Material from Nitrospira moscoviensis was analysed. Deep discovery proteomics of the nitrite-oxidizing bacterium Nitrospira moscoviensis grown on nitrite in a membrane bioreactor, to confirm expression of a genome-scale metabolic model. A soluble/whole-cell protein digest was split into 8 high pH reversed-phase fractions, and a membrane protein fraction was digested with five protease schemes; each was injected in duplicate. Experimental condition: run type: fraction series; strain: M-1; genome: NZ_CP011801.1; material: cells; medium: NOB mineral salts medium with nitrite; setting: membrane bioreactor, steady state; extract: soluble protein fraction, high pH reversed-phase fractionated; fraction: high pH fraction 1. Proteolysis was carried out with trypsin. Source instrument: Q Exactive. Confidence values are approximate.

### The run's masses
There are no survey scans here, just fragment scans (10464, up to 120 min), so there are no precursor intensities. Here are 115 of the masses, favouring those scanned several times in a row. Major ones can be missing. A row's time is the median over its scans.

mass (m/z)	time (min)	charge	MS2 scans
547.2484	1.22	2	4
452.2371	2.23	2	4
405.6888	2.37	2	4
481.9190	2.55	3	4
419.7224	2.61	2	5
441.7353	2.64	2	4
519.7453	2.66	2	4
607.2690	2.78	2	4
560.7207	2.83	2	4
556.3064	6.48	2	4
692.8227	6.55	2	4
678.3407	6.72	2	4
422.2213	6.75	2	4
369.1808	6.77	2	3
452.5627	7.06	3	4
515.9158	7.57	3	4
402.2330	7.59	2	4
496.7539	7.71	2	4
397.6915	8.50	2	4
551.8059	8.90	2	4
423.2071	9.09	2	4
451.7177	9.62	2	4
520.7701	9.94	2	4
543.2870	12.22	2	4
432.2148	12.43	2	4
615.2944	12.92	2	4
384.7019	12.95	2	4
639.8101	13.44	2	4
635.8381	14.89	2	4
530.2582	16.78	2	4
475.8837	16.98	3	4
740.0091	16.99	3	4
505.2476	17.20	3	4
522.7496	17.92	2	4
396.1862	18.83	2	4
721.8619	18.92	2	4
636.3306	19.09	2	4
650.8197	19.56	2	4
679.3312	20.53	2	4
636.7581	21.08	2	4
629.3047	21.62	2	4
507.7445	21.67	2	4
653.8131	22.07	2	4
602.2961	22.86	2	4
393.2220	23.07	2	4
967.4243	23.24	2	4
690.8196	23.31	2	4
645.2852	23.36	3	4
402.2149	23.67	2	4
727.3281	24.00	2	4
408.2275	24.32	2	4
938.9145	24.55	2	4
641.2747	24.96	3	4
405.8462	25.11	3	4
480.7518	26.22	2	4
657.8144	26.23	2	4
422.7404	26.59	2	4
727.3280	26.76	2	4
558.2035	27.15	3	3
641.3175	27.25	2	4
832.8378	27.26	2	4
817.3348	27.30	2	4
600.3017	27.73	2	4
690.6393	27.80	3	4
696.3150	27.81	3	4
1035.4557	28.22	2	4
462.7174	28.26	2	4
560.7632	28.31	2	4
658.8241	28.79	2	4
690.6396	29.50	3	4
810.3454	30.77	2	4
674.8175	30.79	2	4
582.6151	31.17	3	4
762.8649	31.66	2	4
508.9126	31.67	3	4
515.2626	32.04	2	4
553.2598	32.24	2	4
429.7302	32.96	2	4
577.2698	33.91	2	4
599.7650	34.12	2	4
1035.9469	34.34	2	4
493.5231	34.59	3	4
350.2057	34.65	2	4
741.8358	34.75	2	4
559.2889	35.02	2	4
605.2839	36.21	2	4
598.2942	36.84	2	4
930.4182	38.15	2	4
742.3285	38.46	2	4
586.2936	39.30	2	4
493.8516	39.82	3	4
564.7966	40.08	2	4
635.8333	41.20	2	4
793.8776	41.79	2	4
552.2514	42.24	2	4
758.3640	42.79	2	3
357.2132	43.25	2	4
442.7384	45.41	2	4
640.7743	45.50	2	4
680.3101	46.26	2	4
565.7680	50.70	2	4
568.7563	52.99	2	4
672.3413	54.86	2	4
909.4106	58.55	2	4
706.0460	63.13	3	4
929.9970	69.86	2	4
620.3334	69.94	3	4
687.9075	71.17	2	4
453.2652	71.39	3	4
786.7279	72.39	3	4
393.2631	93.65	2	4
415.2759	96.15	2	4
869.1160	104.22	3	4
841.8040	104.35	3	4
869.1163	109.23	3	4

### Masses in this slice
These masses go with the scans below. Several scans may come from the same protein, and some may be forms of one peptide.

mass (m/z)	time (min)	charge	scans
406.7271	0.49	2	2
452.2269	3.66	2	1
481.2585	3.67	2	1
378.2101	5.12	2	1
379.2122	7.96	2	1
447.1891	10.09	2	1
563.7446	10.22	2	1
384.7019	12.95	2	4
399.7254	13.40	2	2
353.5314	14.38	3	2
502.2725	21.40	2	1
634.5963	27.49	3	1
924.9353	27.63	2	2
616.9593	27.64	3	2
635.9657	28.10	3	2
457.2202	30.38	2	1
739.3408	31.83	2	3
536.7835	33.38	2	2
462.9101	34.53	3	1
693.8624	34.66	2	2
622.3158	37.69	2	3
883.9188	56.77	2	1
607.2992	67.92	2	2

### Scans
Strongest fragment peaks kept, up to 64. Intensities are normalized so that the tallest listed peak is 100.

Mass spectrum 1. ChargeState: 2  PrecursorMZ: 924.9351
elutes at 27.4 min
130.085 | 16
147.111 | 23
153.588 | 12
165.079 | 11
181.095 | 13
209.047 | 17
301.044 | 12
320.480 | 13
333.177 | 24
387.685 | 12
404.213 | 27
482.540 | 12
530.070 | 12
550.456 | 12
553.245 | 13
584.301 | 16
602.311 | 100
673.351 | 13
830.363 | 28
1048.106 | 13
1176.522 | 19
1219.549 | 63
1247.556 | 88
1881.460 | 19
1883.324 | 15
Match: SQREEAEFQAAPTAGEK [probable, 90%]
Source protein: Small ribosomal subunit protein uS2 (rpsB, A0A0K2GB56)
Matched peaks:
  602.311 y6
  1247.556 b11
  830.363 b7
  404.213 y4
  333.177 y3
  147.111 y1
  1176.522 b10
  584.301 y6-H2O
  130.085 y1-NH3
  553.245 b9++
  673.351 y7

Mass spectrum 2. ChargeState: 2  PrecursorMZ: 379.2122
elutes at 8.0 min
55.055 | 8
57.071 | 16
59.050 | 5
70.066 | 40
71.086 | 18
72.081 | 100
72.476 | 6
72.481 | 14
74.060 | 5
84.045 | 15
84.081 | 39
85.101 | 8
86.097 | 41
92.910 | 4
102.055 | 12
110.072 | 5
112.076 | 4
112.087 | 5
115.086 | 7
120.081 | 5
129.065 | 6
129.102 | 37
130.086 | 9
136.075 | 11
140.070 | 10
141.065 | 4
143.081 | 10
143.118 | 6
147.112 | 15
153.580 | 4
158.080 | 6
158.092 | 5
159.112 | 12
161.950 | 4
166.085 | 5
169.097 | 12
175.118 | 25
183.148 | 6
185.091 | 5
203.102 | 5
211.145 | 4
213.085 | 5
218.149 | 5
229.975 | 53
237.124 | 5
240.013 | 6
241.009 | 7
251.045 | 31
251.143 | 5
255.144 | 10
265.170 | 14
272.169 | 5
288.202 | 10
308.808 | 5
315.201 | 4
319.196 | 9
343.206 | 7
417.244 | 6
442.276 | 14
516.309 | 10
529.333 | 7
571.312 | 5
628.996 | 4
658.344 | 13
Match: VSEVAPR [confident, 99%]
Source protein: Putative Cytochrome c-type protein (NITMOv2_3674, A0A0K2GGJ9)
Matched peaks:
  72.081 Imm-V
  70.066 Imm-P
  175.118 y1
  84.045 Imm-E-H2O
  442.276 y4
  658.344 y6
  169.097 b2-H2O
  102.055 Imm-E
  159.112 a2
  255.144 y2-NH3
  343.206 y3
  571.312 y5
  158.092 y1-NH3
  112.087 Imm-R-NH3
  272.169 y2

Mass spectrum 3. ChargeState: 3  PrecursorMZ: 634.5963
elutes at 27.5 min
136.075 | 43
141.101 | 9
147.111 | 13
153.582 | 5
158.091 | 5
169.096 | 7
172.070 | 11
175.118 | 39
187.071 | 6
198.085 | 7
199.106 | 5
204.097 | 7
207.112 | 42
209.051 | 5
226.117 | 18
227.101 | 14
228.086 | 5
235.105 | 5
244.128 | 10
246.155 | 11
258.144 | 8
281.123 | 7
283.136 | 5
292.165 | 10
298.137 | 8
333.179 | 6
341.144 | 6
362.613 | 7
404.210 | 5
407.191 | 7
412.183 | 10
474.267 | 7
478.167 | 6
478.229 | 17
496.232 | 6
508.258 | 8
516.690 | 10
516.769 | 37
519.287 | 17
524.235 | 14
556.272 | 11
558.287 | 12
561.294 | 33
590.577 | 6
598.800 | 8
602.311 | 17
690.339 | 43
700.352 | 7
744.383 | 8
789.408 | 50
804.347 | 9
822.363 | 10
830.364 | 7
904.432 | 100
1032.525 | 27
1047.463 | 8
Match: no reliable match
Part of the spectrum fits: AYKDVESAVER, 2+, precursor 633.82. Ions: y1 175.118, b2 235.105, y4 474.267, b4 478.229, y6 690.339, y7 789.408, y8 904.432, y9 1032.525

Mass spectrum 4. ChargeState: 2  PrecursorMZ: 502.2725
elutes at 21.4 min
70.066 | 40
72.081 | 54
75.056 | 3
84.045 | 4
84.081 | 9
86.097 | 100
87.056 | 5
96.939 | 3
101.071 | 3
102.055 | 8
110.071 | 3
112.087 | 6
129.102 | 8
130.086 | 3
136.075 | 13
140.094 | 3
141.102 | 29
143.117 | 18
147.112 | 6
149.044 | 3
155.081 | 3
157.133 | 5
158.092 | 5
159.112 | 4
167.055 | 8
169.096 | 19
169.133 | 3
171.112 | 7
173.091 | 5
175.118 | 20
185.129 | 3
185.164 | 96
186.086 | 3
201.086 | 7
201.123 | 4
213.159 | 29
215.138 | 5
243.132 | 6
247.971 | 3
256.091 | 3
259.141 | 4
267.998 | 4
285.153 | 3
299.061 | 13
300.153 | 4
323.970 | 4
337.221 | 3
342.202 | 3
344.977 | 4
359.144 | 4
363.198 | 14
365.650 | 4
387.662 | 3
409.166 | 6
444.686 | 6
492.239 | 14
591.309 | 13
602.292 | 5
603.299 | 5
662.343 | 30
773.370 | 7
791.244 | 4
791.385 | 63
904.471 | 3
Match: VIEAVESTR [confident, 99%]
Source protein: Putative Amidase enhancer protein LytB (NITMOv2_0864, A0A0K2G8W1)
Matched peaks:
  86.097 Imm-L/I
  185.164 a2
  791.385 y7
  72.081 Imm-V
  662.343 y6
  213.159 b2
  175.118 y1
  143.117 internal-AV-CO
  492.239 y4
  363.198 y3
  591.309 y5
  102.055 Imm-E
  773.370 y7-H2O
  201.086 internal-EA
  171.112 internal-AV
  243.132 internal-IE
  112.087 Imm-R-NH3
  173.091 internal-EA-CO
  158.092 y1-NH3
  215.138 internal-IE-CO
  300.153 internal-EAV
  259.141 y2-NH3
  84.045 Imm-E-H2O
  904.471 y8
  342.202 b3

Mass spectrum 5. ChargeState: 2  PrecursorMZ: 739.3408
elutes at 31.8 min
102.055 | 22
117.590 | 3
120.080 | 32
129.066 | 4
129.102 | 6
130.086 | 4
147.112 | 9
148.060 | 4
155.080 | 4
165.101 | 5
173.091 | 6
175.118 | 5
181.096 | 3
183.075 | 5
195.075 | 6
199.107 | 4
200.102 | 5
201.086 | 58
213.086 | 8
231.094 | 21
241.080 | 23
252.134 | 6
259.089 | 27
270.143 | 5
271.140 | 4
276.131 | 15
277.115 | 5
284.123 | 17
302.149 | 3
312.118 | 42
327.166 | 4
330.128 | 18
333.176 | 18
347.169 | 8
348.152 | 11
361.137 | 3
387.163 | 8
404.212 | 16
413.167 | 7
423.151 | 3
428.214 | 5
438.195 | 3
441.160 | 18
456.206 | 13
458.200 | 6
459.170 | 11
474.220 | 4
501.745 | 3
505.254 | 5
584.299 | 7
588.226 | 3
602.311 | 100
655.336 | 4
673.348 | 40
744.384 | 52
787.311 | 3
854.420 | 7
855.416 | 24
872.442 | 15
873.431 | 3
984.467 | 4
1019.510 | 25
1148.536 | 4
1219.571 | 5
Relative to scan 1, this peptide measures about 371.19 Da lighter. Shared peaks include scan 1's y1, y3, y4, y6 and y7. Moved by the same mass: that scan's b7 to 459.170 (b4 here).
Match: EEAEFQAAPTAGEK [confident, 99%]
Source protein: Small ribosomal subunit protein uS2 (rpsB, A0A0K2GB56)
Matched peaks:
  602.311 y6
  201.086 internal-EA
  744.384 y8
  312.118 b3-H2O
  673.348 y7
  120.080 Imm-F
  259.089 b2
  1019.510 y10
  855.416 y9-NH3
  241.080 b2-H2O
  102.055 a1
  231.094 a2
  333.176 y3
  441.160 b4-H2O
  330.128 b3
  404.212 y4
  276.131 internal-FQ
  872.442 y9
  456.206 internal-PTAGE
  459.170 b4
  348.152 internal-AEF
  147.112 y1
  347.169 internal-FQA
  584.299 y6-H2O
  173.091 internal-TA
  129.102 y1-H2O
  252.134 internal-APT-H2O
  428.214 y9-NH3++
  270.143 internal-APT
  200.102 internal-QA
  183.075 internal-EA-H2O
  277.115 internal-EF
  505.254 y5
  327.166 internal-PTAG
  129.066 internal-AG
  655.336 y7-H2O
  271.140 internal-QAA
  155.080 internal-TA-H2O
  130.086 y1-NH3
  199.107 internal-PT
  588.226 b5-H2O
  501.745 y10-NH3++
  181.096 internal-PT-H2O

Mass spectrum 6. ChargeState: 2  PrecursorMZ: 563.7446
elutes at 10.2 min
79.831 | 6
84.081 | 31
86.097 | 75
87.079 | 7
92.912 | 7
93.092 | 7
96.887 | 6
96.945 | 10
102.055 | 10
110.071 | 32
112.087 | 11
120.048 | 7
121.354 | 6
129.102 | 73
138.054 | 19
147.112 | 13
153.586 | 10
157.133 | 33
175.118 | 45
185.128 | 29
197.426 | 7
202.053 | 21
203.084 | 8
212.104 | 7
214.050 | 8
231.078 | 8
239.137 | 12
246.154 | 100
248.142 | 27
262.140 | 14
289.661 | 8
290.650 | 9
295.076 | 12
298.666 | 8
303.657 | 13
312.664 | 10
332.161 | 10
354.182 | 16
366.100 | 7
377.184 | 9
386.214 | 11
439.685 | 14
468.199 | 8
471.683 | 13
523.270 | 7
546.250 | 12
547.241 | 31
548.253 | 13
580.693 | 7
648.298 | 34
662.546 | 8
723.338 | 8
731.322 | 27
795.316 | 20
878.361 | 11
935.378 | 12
Match: LAM(+15.99)M(+15.99)TGEDAR [confident, 99%]
Source protein: DNA-directed RNA polymerase subunit omega (rpoZ, A0A0K2GC18)
Matched peaks:
  246.154 y2
  86.097 Imm-L/I
  175.118 y1
  157.133 a2
  547.241 y5
  185.128 b2
  731.322 y7-CH4SO
  439.685 y8-CH4SO++
  471.683 y8++
  878.361 y8-CH4SO
  112.087 Imm-R-NH3
  102.055 Imm-E
  332.161 b3

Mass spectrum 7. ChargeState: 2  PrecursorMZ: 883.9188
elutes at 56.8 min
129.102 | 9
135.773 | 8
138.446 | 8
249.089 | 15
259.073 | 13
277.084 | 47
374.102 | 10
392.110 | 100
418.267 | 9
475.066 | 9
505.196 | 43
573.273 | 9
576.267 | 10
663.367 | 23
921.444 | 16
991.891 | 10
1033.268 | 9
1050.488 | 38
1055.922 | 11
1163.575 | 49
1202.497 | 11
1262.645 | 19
Match: M(+15.99)EDLVIEEEGTSSALK [confident, 99%]
Source protein: Uncharacterized protein (NITMOv2_0316, A0A0K2G7A8)
Matched peaks:
  392.110 b3
  1163.575 y11
  277.084 b2
  505.196 b4
  1050.488 y10
  663.367 y7
  1262.645 y12
  921.444 y9
  249.089 a2
  259.073 b2-H2O
  374.102 b3-H2O
  129.102 y1-H2O
  418.267 y4

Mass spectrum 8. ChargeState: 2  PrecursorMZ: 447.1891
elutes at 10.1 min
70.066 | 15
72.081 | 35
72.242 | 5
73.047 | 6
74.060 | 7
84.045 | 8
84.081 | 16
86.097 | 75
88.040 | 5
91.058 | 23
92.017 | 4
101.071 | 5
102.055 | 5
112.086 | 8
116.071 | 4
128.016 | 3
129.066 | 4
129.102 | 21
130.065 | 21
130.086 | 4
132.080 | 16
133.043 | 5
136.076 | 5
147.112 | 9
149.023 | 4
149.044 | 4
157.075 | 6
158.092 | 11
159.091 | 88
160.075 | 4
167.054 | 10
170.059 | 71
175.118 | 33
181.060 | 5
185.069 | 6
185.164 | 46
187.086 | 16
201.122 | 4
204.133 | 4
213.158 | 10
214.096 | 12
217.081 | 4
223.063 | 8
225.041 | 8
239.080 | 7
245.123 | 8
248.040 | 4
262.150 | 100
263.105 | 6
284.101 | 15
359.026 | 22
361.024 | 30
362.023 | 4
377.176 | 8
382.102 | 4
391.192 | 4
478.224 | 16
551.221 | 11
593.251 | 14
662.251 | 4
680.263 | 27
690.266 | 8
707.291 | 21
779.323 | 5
Match: WNDTDSR [confident, 99%]
Source protein: Penicillin-binding protein activator LpoB (NITMOv2_3177, A0A0K2GF46)
Matched peaks:
  262.150 y2
  159.091 Imm-W
  175.118 y1
  707.291 y6
  478.224 y4
  284.101 b2-NH3
  593.251 y5
  158.092 y1-NH3
  245.123 y2-NH3
  377.176 y3
  112.086 Imm-R-NH3
  690.266 y6-NH3
  74.060 Imm-T
  88.040 Imm-D

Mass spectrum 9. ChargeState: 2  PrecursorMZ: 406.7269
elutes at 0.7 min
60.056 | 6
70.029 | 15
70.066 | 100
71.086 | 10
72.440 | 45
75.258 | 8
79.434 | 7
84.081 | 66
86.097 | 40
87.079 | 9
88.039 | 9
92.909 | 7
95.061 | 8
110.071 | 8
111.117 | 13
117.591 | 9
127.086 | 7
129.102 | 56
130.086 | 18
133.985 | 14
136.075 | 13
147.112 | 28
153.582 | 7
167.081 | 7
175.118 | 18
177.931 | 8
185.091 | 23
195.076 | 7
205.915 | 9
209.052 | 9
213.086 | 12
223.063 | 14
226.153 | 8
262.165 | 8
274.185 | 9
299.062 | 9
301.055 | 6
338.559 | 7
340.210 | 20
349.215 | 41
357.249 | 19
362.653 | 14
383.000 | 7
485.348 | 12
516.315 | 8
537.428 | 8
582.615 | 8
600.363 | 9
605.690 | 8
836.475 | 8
Match: DPDKPLK [probable, 90%]
Source protein: Uncharacterized protein (NITMOv2_3221, A0A0K2GF84)
Matched peaks:
  70.066 Imm-P
  84.081 Imm-K-NH3
  129.102 y1-H2O
  349.215 y6++
  86.097 Imm-L/I
  147.112 y1
  185.091 a2
  340.210 y6-H2O++
  357.249 y3
  130.086 y1-NH3
  485.348 y4
  213.086 b2
  88.039 a1
  226.153 internal-KP
  195.076 b2-H2O

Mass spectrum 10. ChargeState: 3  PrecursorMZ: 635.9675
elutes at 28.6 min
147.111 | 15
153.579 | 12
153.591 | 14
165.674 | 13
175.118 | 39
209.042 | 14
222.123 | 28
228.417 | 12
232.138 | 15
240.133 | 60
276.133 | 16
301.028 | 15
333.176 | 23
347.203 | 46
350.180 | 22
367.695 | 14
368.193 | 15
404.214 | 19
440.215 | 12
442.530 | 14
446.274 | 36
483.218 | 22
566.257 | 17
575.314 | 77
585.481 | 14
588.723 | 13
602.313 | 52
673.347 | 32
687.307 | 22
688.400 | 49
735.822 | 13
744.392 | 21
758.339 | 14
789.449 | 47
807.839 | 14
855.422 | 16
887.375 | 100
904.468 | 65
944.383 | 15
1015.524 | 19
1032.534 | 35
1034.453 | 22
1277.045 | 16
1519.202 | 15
Match: (+57.02)-SQREEAEFQAAPTAGEK [unlikely, 35%]; SQREE(+57.02)AEFQAAPTAGEK [unlikely, 15%]; SQRE(+57.02)EAEFQAAPTAGEK [unlikely, 15%]
Source protein: Small ribosomal subunit protein uS2 (rpsB, A0A0K2GB56), if the peptide is right
Matched peaks for the first candidate:
  887.375 b7
  240.133 internal-AAP
  602.313 y6
  673.347 y7
  333.176 y3
  1034.453 b8
  687.307 b5
  744.392 y8
  404.214 y4
  855.422 y9-NH3
  368.193 internal-QAAP
  147.111 y1
  758.339 b6

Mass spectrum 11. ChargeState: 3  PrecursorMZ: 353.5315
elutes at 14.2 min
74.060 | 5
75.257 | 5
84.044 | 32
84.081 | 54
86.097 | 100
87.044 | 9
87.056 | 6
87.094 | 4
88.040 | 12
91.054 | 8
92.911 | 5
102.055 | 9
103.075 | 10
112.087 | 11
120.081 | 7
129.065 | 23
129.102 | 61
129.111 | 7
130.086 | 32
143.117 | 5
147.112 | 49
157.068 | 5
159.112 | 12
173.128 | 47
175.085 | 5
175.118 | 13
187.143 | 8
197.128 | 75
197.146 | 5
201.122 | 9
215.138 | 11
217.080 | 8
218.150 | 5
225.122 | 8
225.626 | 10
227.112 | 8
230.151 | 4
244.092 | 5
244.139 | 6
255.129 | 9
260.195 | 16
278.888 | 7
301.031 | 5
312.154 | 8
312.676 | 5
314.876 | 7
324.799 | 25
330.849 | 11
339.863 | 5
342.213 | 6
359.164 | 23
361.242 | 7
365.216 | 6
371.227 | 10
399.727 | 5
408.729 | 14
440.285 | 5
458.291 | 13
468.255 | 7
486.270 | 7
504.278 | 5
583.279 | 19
Match: EISRDPTLK [confident, 99%]
Source protein: Pup--protein ligase (pafA, A0A0K2GG80)
Matched peaks:
  86.097 Imm-L/I
  129.102 y1-H2O
  84.081 Imm-K-NH3
  147.112 y1
  84.044 Imm-E-H2O
  130.086 y1-NH3
  359.164 internal-SRD
  583.279 b5-H2O
  260.195 y2
  408.729 y7++
  458.291 y4
  88.040 Imm-D
  215.138 a2
  112.087 Imm-R-NH3
  102.055 a1
  312.154 b3-H2O
  225.122 b2-H2O
  468.255 b4-H2O
  486.270 b4
  361.242 y3
  365.216 y6++
  399.727 y7-H2O++
  440.285 y4-H2O
  74.060 y1++

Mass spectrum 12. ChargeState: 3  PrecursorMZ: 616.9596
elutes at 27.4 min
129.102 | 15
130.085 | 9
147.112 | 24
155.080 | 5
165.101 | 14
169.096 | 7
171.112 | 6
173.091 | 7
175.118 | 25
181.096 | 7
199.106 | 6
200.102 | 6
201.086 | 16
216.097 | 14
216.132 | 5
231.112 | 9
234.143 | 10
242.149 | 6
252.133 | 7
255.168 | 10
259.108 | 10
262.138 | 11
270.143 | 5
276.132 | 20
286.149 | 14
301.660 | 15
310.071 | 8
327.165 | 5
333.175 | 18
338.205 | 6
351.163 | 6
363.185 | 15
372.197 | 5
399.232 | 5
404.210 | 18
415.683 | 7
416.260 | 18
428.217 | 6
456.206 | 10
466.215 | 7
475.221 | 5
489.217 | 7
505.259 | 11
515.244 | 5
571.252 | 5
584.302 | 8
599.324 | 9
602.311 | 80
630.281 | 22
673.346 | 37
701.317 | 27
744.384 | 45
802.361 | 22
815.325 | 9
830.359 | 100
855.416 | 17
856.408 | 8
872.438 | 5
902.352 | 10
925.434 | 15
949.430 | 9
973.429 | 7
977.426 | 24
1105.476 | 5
Same neutral mass as scan 1, in a different charge state and at about the same time. Shared peaks include scan 1's b7, y1, y3, y4, y6 and y7.
Match: SQREEAEFQAAPTAGEK [confident, 99%]
Source protein: Small ribosomal subunit protein uS2 (rpsB, A0A0K2GB56)
Matched peaks:
  830.359 b7
  602.311 y6
  744.384 y8
  673.346 y7
  701.317 b6
  977.426 b8
  147.112 y1
  802.361 a7
  630.281 b5
  276.132 internal-FQ
  333.175 y3
  404.210 y4
  855.416 y9-NH3
  201.086 internal-EA
  301.660 y6++
  129.102 y1-H2O
  216.097 b2
  286.149 internal-RE
  505.259 y5
  456.206 internal-PTAGE
  949.430 a8
  130.085 y1-NH3
  584.302 y6-H2O
  181.096 internal-PT-H2O
  415.683 b7++
  169.096 internal-AP
  173.091 internal-TA
  252.133 internal-APT-H2O
  489.217 b8++
  199.106 internal-PT
  171.112 internal-PT-CO
  200.102 internal-QA
  351.163 b6++
  270.143 internal-APT
  327.165 internal-PTAG
  1105.476 b9
  155.080 internal-TA-H2O
  872.438 y9
  372.197 b3

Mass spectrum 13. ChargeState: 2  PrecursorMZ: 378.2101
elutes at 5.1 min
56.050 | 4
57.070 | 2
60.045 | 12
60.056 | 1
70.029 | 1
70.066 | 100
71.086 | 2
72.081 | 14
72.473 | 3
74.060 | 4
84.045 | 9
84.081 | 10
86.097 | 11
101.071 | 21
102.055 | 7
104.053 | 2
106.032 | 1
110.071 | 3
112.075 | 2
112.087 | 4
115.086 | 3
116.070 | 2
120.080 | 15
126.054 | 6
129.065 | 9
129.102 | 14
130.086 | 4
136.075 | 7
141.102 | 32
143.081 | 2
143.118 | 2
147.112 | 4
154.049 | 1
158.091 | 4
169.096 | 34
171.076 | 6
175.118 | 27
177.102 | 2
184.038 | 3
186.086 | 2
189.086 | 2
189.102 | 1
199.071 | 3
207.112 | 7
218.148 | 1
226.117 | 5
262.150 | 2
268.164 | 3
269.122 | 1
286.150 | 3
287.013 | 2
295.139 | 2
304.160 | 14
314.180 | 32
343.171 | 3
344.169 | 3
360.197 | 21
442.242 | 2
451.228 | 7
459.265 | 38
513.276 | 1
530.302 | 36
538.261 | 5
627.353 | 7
Match: GAPAVGQR [confident, 99%]
Source protein: RCK C-terminal domain-containing protein (NITMOv2_2059, A0A0K2GBZ5)
Matched peaks:
  70.066 Imm-P
  459.265 y4
  530.302 y5
  169.096 internal-AP
  314.180 y6++
  141.102 internal-AP-CO
  175.118 y1
  101.071 a2
  360.197 y3
  72.081 Imm-V
  129.065 b2
  84.045 Imm-Q-NH3
  627.353 y6
  226.117 b3
  112.087 Imm-R-NH3
  158.091 y1-NH3
  286.150 y2-NH3
  268.164 internal-PAV
  343.171 y3-NH3
  442.242 y4-NH3
  186.086 internal-GQ
  513.276 y5-NH3

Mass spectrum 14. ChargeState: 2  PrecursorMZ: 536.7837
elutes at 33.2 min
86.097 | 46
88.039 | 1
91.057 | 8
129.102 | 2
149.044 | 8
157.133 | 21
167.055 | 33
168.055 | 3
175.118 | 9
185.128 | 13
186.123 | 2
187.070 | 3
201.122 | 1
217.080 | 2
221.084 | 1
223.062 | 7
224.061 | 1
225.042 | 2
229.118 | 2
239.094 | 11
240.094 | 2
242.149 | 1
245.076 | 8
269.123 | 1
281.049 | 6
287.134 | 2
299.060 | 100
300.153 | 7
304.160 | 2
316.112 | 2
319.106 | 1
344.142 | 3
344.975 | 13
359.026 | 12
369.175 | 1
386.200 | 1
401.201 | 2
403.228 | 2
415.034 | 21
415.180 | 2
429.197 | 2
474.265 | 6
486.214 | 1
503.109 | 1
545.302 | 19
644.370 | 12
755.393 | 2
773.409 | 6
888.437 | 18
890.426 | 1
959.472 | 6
Match: LADEVAAVER [confident, 99%]
Source protein: Ribulose-phosphate 3-epimerase (cbbE, A0A0K2G709)
Matched peaks:
  86.097 Imm-L/I
  157.133 a2
  545.302 y5
  888.437 y8
  185.128 b2
  644.370 y6
  175.118 y1
  300.153 b3
  959.472 y9
  474.265 y4
  773.409 y7
  344.142 internal-DEV
  316.112 internal-ADE
  304.160 y2
  415.180 internal-ADEV
  429.197 b4
  403.228 y3
  287.134 y2-NH3
  401.201 a4
  242.149 internal-VAA
  386.200 y3-NH3
  88.039 Imm-D

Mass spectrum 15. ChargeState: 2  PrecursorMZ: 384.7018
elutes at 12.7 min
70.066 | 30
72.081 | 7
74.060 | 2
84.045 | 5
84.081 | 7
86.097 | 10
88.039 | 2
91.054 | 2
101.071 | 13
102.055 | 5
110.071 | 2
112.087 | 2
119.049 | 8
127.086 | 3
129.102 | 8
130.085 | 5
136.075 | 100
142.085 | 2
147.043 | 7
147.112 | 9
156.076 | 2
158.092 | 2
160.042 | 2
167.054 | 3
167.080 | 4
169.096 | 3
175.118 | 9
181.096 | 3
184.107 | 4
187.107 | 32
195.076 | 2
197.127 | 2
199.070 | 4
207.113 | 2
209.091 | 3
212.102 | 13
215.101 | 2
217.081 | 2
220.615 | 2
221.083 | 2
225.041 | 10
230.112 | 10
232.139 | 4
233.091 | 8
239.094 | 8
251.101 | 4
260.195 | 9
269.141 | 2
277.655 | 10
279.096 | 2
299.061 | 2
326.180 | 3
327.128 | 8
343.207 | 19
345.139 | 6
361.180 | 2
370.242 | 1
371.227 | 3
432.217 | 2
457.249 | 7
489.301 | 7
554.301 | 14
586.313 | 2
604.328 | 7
Match: DVPNPAR [probable, 85%]
Source protein: Polymerase nucleotidyl transferase domain-containing protein (NITMOv2_1696, A0A0K2GAX1)
Matched peaks:
  187.107 a2
  70.066 Imm-P
  343.207 y3
  554.301 y5
  277.655 y5++
  175.118 y1
  72.081 Imm-V
  457.249 y4
  326.180 y3-NH3
  112.087 Imm-R-NH3
  269.141 y5-NH3++
  215.101 b2
  88.039 a1
  220.615 y4-NH3++
  158.092 y1-NH3

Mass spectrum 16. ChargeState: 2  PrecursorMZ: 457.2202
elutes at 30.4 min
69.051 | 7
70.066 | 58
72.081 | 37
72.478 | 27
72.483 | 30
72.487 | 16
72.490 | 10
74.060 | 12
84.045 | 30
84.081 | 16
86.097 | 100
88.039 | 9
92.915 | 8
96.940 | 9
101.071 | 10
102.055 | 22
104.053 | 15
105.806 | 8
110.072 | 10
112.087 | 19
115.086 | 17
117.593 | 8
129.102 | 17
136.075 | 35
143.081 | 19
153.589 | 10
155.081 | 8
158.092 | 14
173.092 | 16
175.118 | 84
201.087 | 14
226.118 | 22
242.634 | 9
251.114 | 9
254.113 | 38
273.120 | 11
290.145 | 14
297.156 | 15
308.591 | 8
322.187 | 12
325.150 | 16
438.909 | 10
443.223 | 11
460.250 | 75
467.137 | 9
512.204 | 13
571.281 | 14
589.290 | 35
Match: (-17.03)-QAAAEGLDR [confident, 99%]
Source protein: 2-amino-3-ketobutyrate coenzyme A ligase (kbl, A0A0K2GJ14)
Matched peaks:
  86.097 Imm-L/I
  175.118 y1
  460.250 y4
  254.113 b3
  589.290 y5
  84.045 a1
  226.118 a3
  102.055 Imm-E
  112.087 Imm-R-NH3
  143.081 internal-AA
  115.086 internal-AA-CO
  325.150 b4
  173.092 internal-AE-CO
  297.156 a4
  290.145 y2
  571.281 y5-H2O
  158.092 y1-NH3
  201.087 internal-AE
  443.223 y4-NH3
  273.120 y2-NH3
  101.071 Imm-Q
  88.039 Imm-D
  155.081 a2

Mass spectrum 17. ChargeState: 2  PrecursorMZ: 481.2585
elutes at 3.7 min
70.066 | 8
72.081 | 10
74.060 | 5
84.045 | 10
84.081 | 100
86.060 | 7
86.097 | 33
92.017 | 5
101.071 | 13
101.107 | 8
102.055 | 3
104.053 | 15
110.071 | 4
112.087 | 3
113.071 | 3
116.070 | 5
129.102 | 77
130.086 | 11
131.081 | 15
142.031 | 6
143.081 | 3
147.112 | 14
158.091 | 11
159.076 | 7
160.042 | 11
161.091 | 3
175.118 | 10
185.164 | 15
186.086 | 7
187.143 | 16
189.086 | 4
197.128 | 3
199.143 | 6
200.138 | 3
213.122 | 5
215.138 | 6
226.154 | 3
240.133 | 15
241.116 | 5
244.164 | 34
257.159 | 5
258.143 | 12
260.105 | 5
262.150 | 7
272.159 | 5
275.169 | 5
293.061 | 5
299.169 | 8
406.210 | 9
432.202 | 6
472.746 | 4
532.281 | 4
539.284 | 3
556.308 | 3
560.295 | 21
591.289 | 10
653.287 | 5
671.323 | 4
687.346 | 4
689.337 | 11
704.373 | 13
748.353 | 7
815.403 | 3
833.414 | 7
Match: KEIGQMQK [confident, 99%]
Source protein: Small ribosomal subunit protein uS2 (rpsB, A0A0K2GB56)
Matched peaks:
  84.081 Imm-K-NH3
  129.102 y1-H2O
  86.097 Imm-L/I
  240.133 b2-H2O
  104.053 Imm-M
  147.112 y1
  704.373 y6
  101.071 Imm-Q
  258.143 b2
  130.086 y1-NH3
  591.289 y5
  84.045 Imm-E-H2O
  406.210 y3
  101.107 a1
  299.169 internal-IGQ
  833.414 y7
  257.159 y2-H2O
  275.169 y2
  241.116 b2-NH3
  687.346 b6
  472.746 parent-NH3++
  815.403 b7
  539.284 b5-NH3
  102.055 Imm-E
  556.308 b5

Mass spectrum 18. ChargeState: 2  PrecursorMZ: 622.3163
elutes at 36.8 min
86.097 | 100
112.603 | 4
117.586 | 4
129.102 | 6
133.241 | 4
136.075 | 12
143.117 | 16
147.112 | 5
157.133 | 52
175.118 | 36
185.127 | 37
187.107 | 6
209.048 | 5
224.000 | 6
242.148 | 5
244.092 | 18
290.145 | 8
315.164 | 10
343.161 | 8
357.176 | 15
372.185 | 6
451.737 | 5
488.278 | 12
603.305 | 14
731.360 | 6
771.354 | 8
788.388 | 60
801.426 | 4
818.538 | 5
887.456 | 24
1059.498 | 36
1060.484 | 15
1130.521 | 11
Match: IAGDVGQDVVDR [confident, 99%]
Source protein: RCK C-terminal domain-containing protein (NITMOv2_2059, A0A0K2GBZ5)
Matched peaks:
  86.097 Imm-L/I
  788.388 y7
  157.133 a2
  185.127 b2
  175.118 y1
  1059.498 y10
  887.456 y8
  244.092 internal-QD
  357.176 b4
  603.305 y5
  488.278 y4
  1130.521 y11
  771.354 y7-NH3
  290.145 y2
  343.161 internal-QDV
  372.185 y3-NH3
  731.360 y6
  242.148 b3

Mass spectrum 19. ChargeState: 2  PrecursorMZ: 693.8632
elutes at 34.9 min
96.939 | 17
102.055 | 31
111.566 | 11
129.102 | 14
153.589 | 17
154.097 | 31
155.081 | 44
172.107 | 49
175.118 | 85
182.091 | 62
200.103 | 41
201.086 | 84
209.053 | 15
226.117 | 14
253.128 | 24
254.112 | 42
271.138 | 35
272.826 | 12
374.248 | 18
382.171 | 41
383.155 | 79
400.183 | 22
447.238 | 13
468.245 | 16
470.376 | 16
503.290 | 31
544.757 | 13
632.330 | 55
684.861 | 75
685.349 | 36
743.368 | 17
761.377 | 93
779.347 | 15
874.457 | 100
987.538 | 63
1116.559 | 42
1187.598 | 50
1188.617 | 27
Match: QAAEILEEEAKR [confident, 99%]
Source protein: Small ribosomal subunit protein uS2 (rpsB, A0A0K2GB56)
Matched peaks:
  874.457 y7
  761.377 y6
  175.118 y1
  201.086 internal-AE
  383.155 b4-NH3
  684.861 parent-H2O++
  987.538 y8
  182.091 b2-H2O
  632.330 y5
  1187.598 y10
  172.107 a2
  254.112 b3-NH3
  382.171 b4-H2O
  200.103 b2
  685.349 parent-NH3++
  271.138 b3
  102.055 Imm-E
  503.290 y4
  253.128 b3-H2O
  400.183 b4
  374.248 y3
  743.368 y6-H2O

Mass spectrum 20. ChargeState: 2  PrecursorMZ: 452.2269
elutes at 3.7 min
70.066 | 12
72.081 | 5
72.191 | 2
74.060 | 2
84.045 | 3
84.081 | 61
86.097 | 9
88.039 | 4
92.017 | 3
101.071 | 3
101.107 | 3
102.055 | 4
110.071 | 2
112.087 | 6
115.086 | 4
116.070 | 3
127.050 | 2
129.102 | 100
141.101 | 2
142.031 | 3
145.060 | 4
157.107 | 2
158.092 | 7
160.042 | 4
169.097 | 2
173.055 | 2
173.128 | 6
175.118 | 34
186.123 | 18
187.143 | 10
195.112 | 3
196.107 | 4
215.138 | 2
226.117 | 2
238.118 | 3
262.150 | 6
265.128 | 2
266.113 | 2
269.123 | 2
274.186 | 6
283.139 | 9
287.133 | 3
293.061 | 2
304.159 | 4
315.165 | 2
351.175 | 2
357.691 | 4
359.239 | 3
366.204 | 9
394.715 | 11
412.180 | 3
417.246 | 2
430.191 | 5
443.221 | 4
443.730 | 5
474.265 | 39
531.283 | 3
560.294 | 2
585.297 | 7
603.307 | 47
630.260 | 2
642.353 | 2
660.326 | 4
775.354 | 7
Match: KDEGDALR [probable, 90%]; DGKEGLER [unlikely, 5%]
Source protein: Histidinol dehydrogenase (hisD, A0A0K2G8J1)
Matched peaks for the first candidate:
  84.081 Imm-K-NH3
  474.265 y4
  175.118 y1
  86.097 Imm-L/I
  158.092 y1-NH3
  775.354 y7
  112.087 Imm-R-NH3
  430.191 b4
  660.326 y6
  102.055 Imm-E
  88.039 Imm-D
  443.221 parent-H2O++
  101.107 a1
  412.180 b4-H2O
  84.045 Imm-E-H2O
  359.239 y3
  531.283 y5
  226.117 b2-H2O
  157.107 y1-H2O

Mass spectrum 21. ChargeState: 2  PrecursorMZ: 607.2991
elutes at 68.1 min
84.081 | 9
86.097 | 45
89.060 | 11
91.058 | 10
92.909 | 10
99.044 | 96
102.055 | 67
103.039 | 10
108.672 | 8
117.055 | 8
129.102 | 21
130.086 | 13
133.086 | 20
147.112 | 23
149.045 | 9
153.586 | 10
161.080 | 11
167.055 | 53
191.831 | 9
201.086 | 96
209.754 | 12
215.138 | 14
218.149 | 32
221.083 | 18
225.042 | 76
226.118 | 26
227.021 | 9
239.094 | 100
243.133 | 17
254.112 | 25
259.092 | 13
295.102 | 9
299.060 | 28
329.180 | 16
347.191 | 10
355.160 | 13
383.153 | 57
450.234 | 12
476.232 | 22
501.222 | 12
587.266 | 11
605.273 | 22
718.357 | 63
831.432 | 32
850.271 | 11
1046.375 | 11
Match: (-17.03)-QAAEILEEEAK [confident, 99%]
Source protein: Small ribosomal subunit protein uS2 (rpsB, A0A0K2GB56)
Matched peaks:
  102.055 Imm-E
  718.357 y6
  383.153 b4
  86.097 Imm-L/I
  218.149 y2
  831.432 y7
  226.118 a3
  254.112 b3
  147.112 y1
  605.273 y5
  476.232 y4
  129.102 y1-H2O
  329.180 y3-H2O
  130.086 y1-NH3
  355.160 a4
  587.266 y5-H2O
  347.191 y3
  84.081 Imm-K-NH3

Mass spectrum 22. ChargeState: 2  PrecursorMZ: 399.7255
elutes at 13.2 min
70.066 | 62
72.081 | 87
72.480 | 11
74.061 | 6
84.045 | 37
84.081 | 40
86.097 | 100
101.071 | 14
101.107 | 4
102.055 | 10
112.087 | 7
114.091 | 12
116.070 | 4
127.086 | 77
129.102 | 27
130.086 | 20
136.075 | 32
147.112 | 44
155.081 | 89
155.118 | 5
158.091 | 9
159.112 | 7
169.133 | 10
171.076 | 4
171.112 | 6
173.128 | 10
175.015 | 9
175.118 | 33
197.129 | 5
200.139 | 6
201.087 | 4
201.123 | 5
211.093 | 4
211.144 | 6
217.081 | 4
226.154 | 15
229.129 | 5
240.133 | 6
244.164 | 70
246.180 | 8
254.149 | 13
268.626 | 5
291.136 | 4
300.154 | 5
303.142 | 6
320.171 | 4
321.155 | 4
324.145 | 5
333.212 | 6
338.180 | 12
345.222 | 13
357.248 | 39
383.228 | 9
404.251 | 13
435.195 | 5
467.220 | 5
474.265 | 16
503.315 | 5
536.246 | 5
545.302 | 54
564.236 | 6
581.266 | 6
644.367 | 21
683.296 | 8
Match: GPVAEVAR [confident, 98%]
Source protein: Diaminopimelate epimerase (dapF, A0A0K2G7Y1)
Matched peaks:
  155.081 b2
  72.081 Imm-V
  127.086 a2
  70.066 Imm-P
  545.302 y5
  84.045 Imm-E-H2O
  175.118 y1
  644.367 y6
  474.265 y4
  226.154 a3
  345.222 y3
  254.149 b3
  102.055 Imm-E
  169.133 internal-PV-CO
  158.091 y1-NH3
  112.087 Imm-R-NH3
  171.112 internal-VA
  300.154 internal-VAE
  197.129 internal-PV
  229.129 y2-NH3
  201.087 internal-AE
Apparently also in the isolation window: YRDEQVASVK, 3+, precursor 398.87. Ions: y1 147.112, y2 246.180, b2 320.171, y3 333.212, y4 404.251, b3 435.195, y5 503.315, b4 564.236

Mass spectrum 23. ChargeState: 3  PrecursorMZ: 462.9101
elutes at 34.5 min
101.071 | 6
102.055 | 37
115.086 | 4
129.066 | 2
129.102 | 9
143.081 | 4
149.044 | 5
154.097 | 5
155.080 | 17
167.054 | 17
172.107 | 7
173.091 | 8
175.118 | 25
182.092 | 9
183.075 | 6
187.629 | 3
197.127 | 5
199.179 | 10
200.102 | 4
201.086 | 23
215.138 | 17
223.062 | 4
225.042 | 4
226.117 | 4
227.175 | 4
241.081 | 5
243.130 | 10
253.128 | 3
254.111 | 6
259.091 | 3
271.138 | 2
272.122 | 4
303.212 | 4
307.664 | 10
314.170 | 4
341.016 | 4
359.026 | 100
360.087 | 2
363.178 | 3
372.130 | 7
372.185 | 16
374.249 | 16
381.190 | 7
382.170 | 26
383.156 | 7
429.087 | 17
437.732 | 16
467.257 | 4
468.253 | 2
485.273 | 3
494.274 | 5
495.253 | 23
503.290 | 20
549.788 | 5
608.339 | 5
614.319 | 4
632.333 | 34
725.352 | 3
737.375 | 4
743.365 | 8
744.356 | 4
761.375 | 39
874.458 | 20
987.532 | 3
The same neutral mass as scan 19, at another charge and at about the same time. The peaks in common include scan 19's b3, y1, y3, y4, y5, y6, y7 and y8.
Match: QAAEILEEEAKR [confident, 99%]
Source protein: Small ribosomal subunit protein uS2 (rpsB, A0A0K2GB56)
Matched peaks:
  761.375 y6
  102.055 Imm-E
  632.333 y5
  382.170 b4-H2O
  175.118 y1
  201.086 internal-AE
  495.253 b5-H2O
  503.290 y4
  874.458 y7
  372.185 y6-H2O++
  374.249 y3
  437.732 y7++
  307.664 y5-H2O++
  199.179 internal-IL-CO
  182.092 b2-H2O
  743.365 y6-H2O
  173.091 internal-AE-CO
  172.107 a2
  383.156 b4-NH3
  381.190 y6++
  101.071 a1
  183.075 b2-NH3
  254.111 b3-NH3
  494.274 y8++
  608.339 b6-H2O
  549.788 y9-H2O++
  241.081 internal-EE-H2O
  227.175 internal-IL
  143.081 internal-AA
  737.375 b7-H2O
  303.212 y2
  115.086 internal-AA-CO
  614.319 y5-H2O
  314.170 internal-AEI
  200.102 b2
  272.122 internal-AAE
  253.128 b3-H2O
  187.629 y3++
  987.532 y8
  259.091 internal-EE
  485.273 y8-H2O++
  271.138 b3

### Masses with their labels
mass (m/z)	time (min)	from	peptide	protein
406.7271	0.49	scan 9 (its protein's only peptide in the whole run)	DPDKPLK	Uncharacterized protein (A0A0K2GF84) (rests on one peptide)
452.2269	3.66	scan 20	KDEGDALR	hisD
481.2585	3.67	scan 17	KEIGQMQK	rpsB
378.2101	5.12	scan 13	GAPAVGQR	RCK C-terminal domain-containing protein (A0A0K2GBZ5)
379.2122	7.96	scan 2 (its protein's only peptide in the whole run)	VSEVAPR	Putative Cytochrome c-type protein (A0A0K2GGJ9) (rests on one peptide)
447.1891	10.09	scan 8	WNDTDSR	Penicillin-binding protein activator LpoB (A0A0K2GF46)
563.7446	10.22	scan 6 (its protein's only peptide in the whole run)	LAM(+15.99)M(+15.99)TGEDAR	rpoZ (rests on one peptide)
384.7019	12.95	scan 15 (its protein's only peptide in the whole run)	DVPNPAR	Polymerase nucleotidyl transferase domain-containing protein (A0A0K2GAX1) (rests on one peptide)
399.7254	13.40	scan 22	GPVAEVAR	dapF
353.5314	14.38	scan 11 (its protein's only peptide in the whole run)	EISRDPTLK	pafA (rests on one peptide)
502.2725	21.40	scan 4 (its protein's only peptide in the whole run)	VIEAVESTR	Putative Amidase enhancer protein LytB (A0A0K2G8W1) (rests on one peptide)
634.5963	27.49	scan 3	not assigned	-
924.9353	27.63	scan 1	SQREEAEFQAAPTAGEK	rpsB
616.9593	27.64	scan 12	SQREEAEFQAAPTAGEK	rpsB
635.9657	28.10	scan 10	(+57.02)-SQREEAEFQAAPTAGEK (only a guess)	rpsB, if the peptide is right
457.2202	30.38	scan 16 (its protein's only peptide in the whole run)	(-17.03)-QAAAEGLDR	kbl (rests on one peptide)
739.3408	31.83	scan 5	EEAEFQAAPTAGEK	rpsB
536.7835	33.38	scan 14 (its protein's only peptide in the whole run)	LADEVAAVER	cbbE (rests on one peptide)
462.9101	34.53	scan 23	QAAEILEEEAKR	rpsB
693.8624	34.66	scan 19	QAAEILEEEAKR	rpsB
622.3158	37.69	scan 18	IAGDVGQDVVDR	RCK C-terminal domain-containing protein (A0A0K2GBZ5)
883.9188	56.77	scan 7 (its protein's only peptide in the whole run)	M(+15.99)EDLVIEEEGTSSALK	Uncharacterized protein (A0A0K2G7A8) (rests on one peptide)
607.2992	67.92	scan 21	(-17.03)-QAAEILEEEAK	rpsB

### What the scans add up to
- Scans 1, 5, 12, 17, 19, 21 and 23: 5 peptides of Small ribosomal subunit protein uS2 (rpsB, A0A0K2GB56). These scans cover residues 75-86, 132-139 and 229-245 of its 257 residues. Scan 10 may belong here too.
- Scans 13 and 18: 2 peptides of RCK C-terminal domain-containing protein (NITMOv2_2059, A0A0K2GBZ5). These scans cover residues 54-65 and 142-149 of its 215 residues.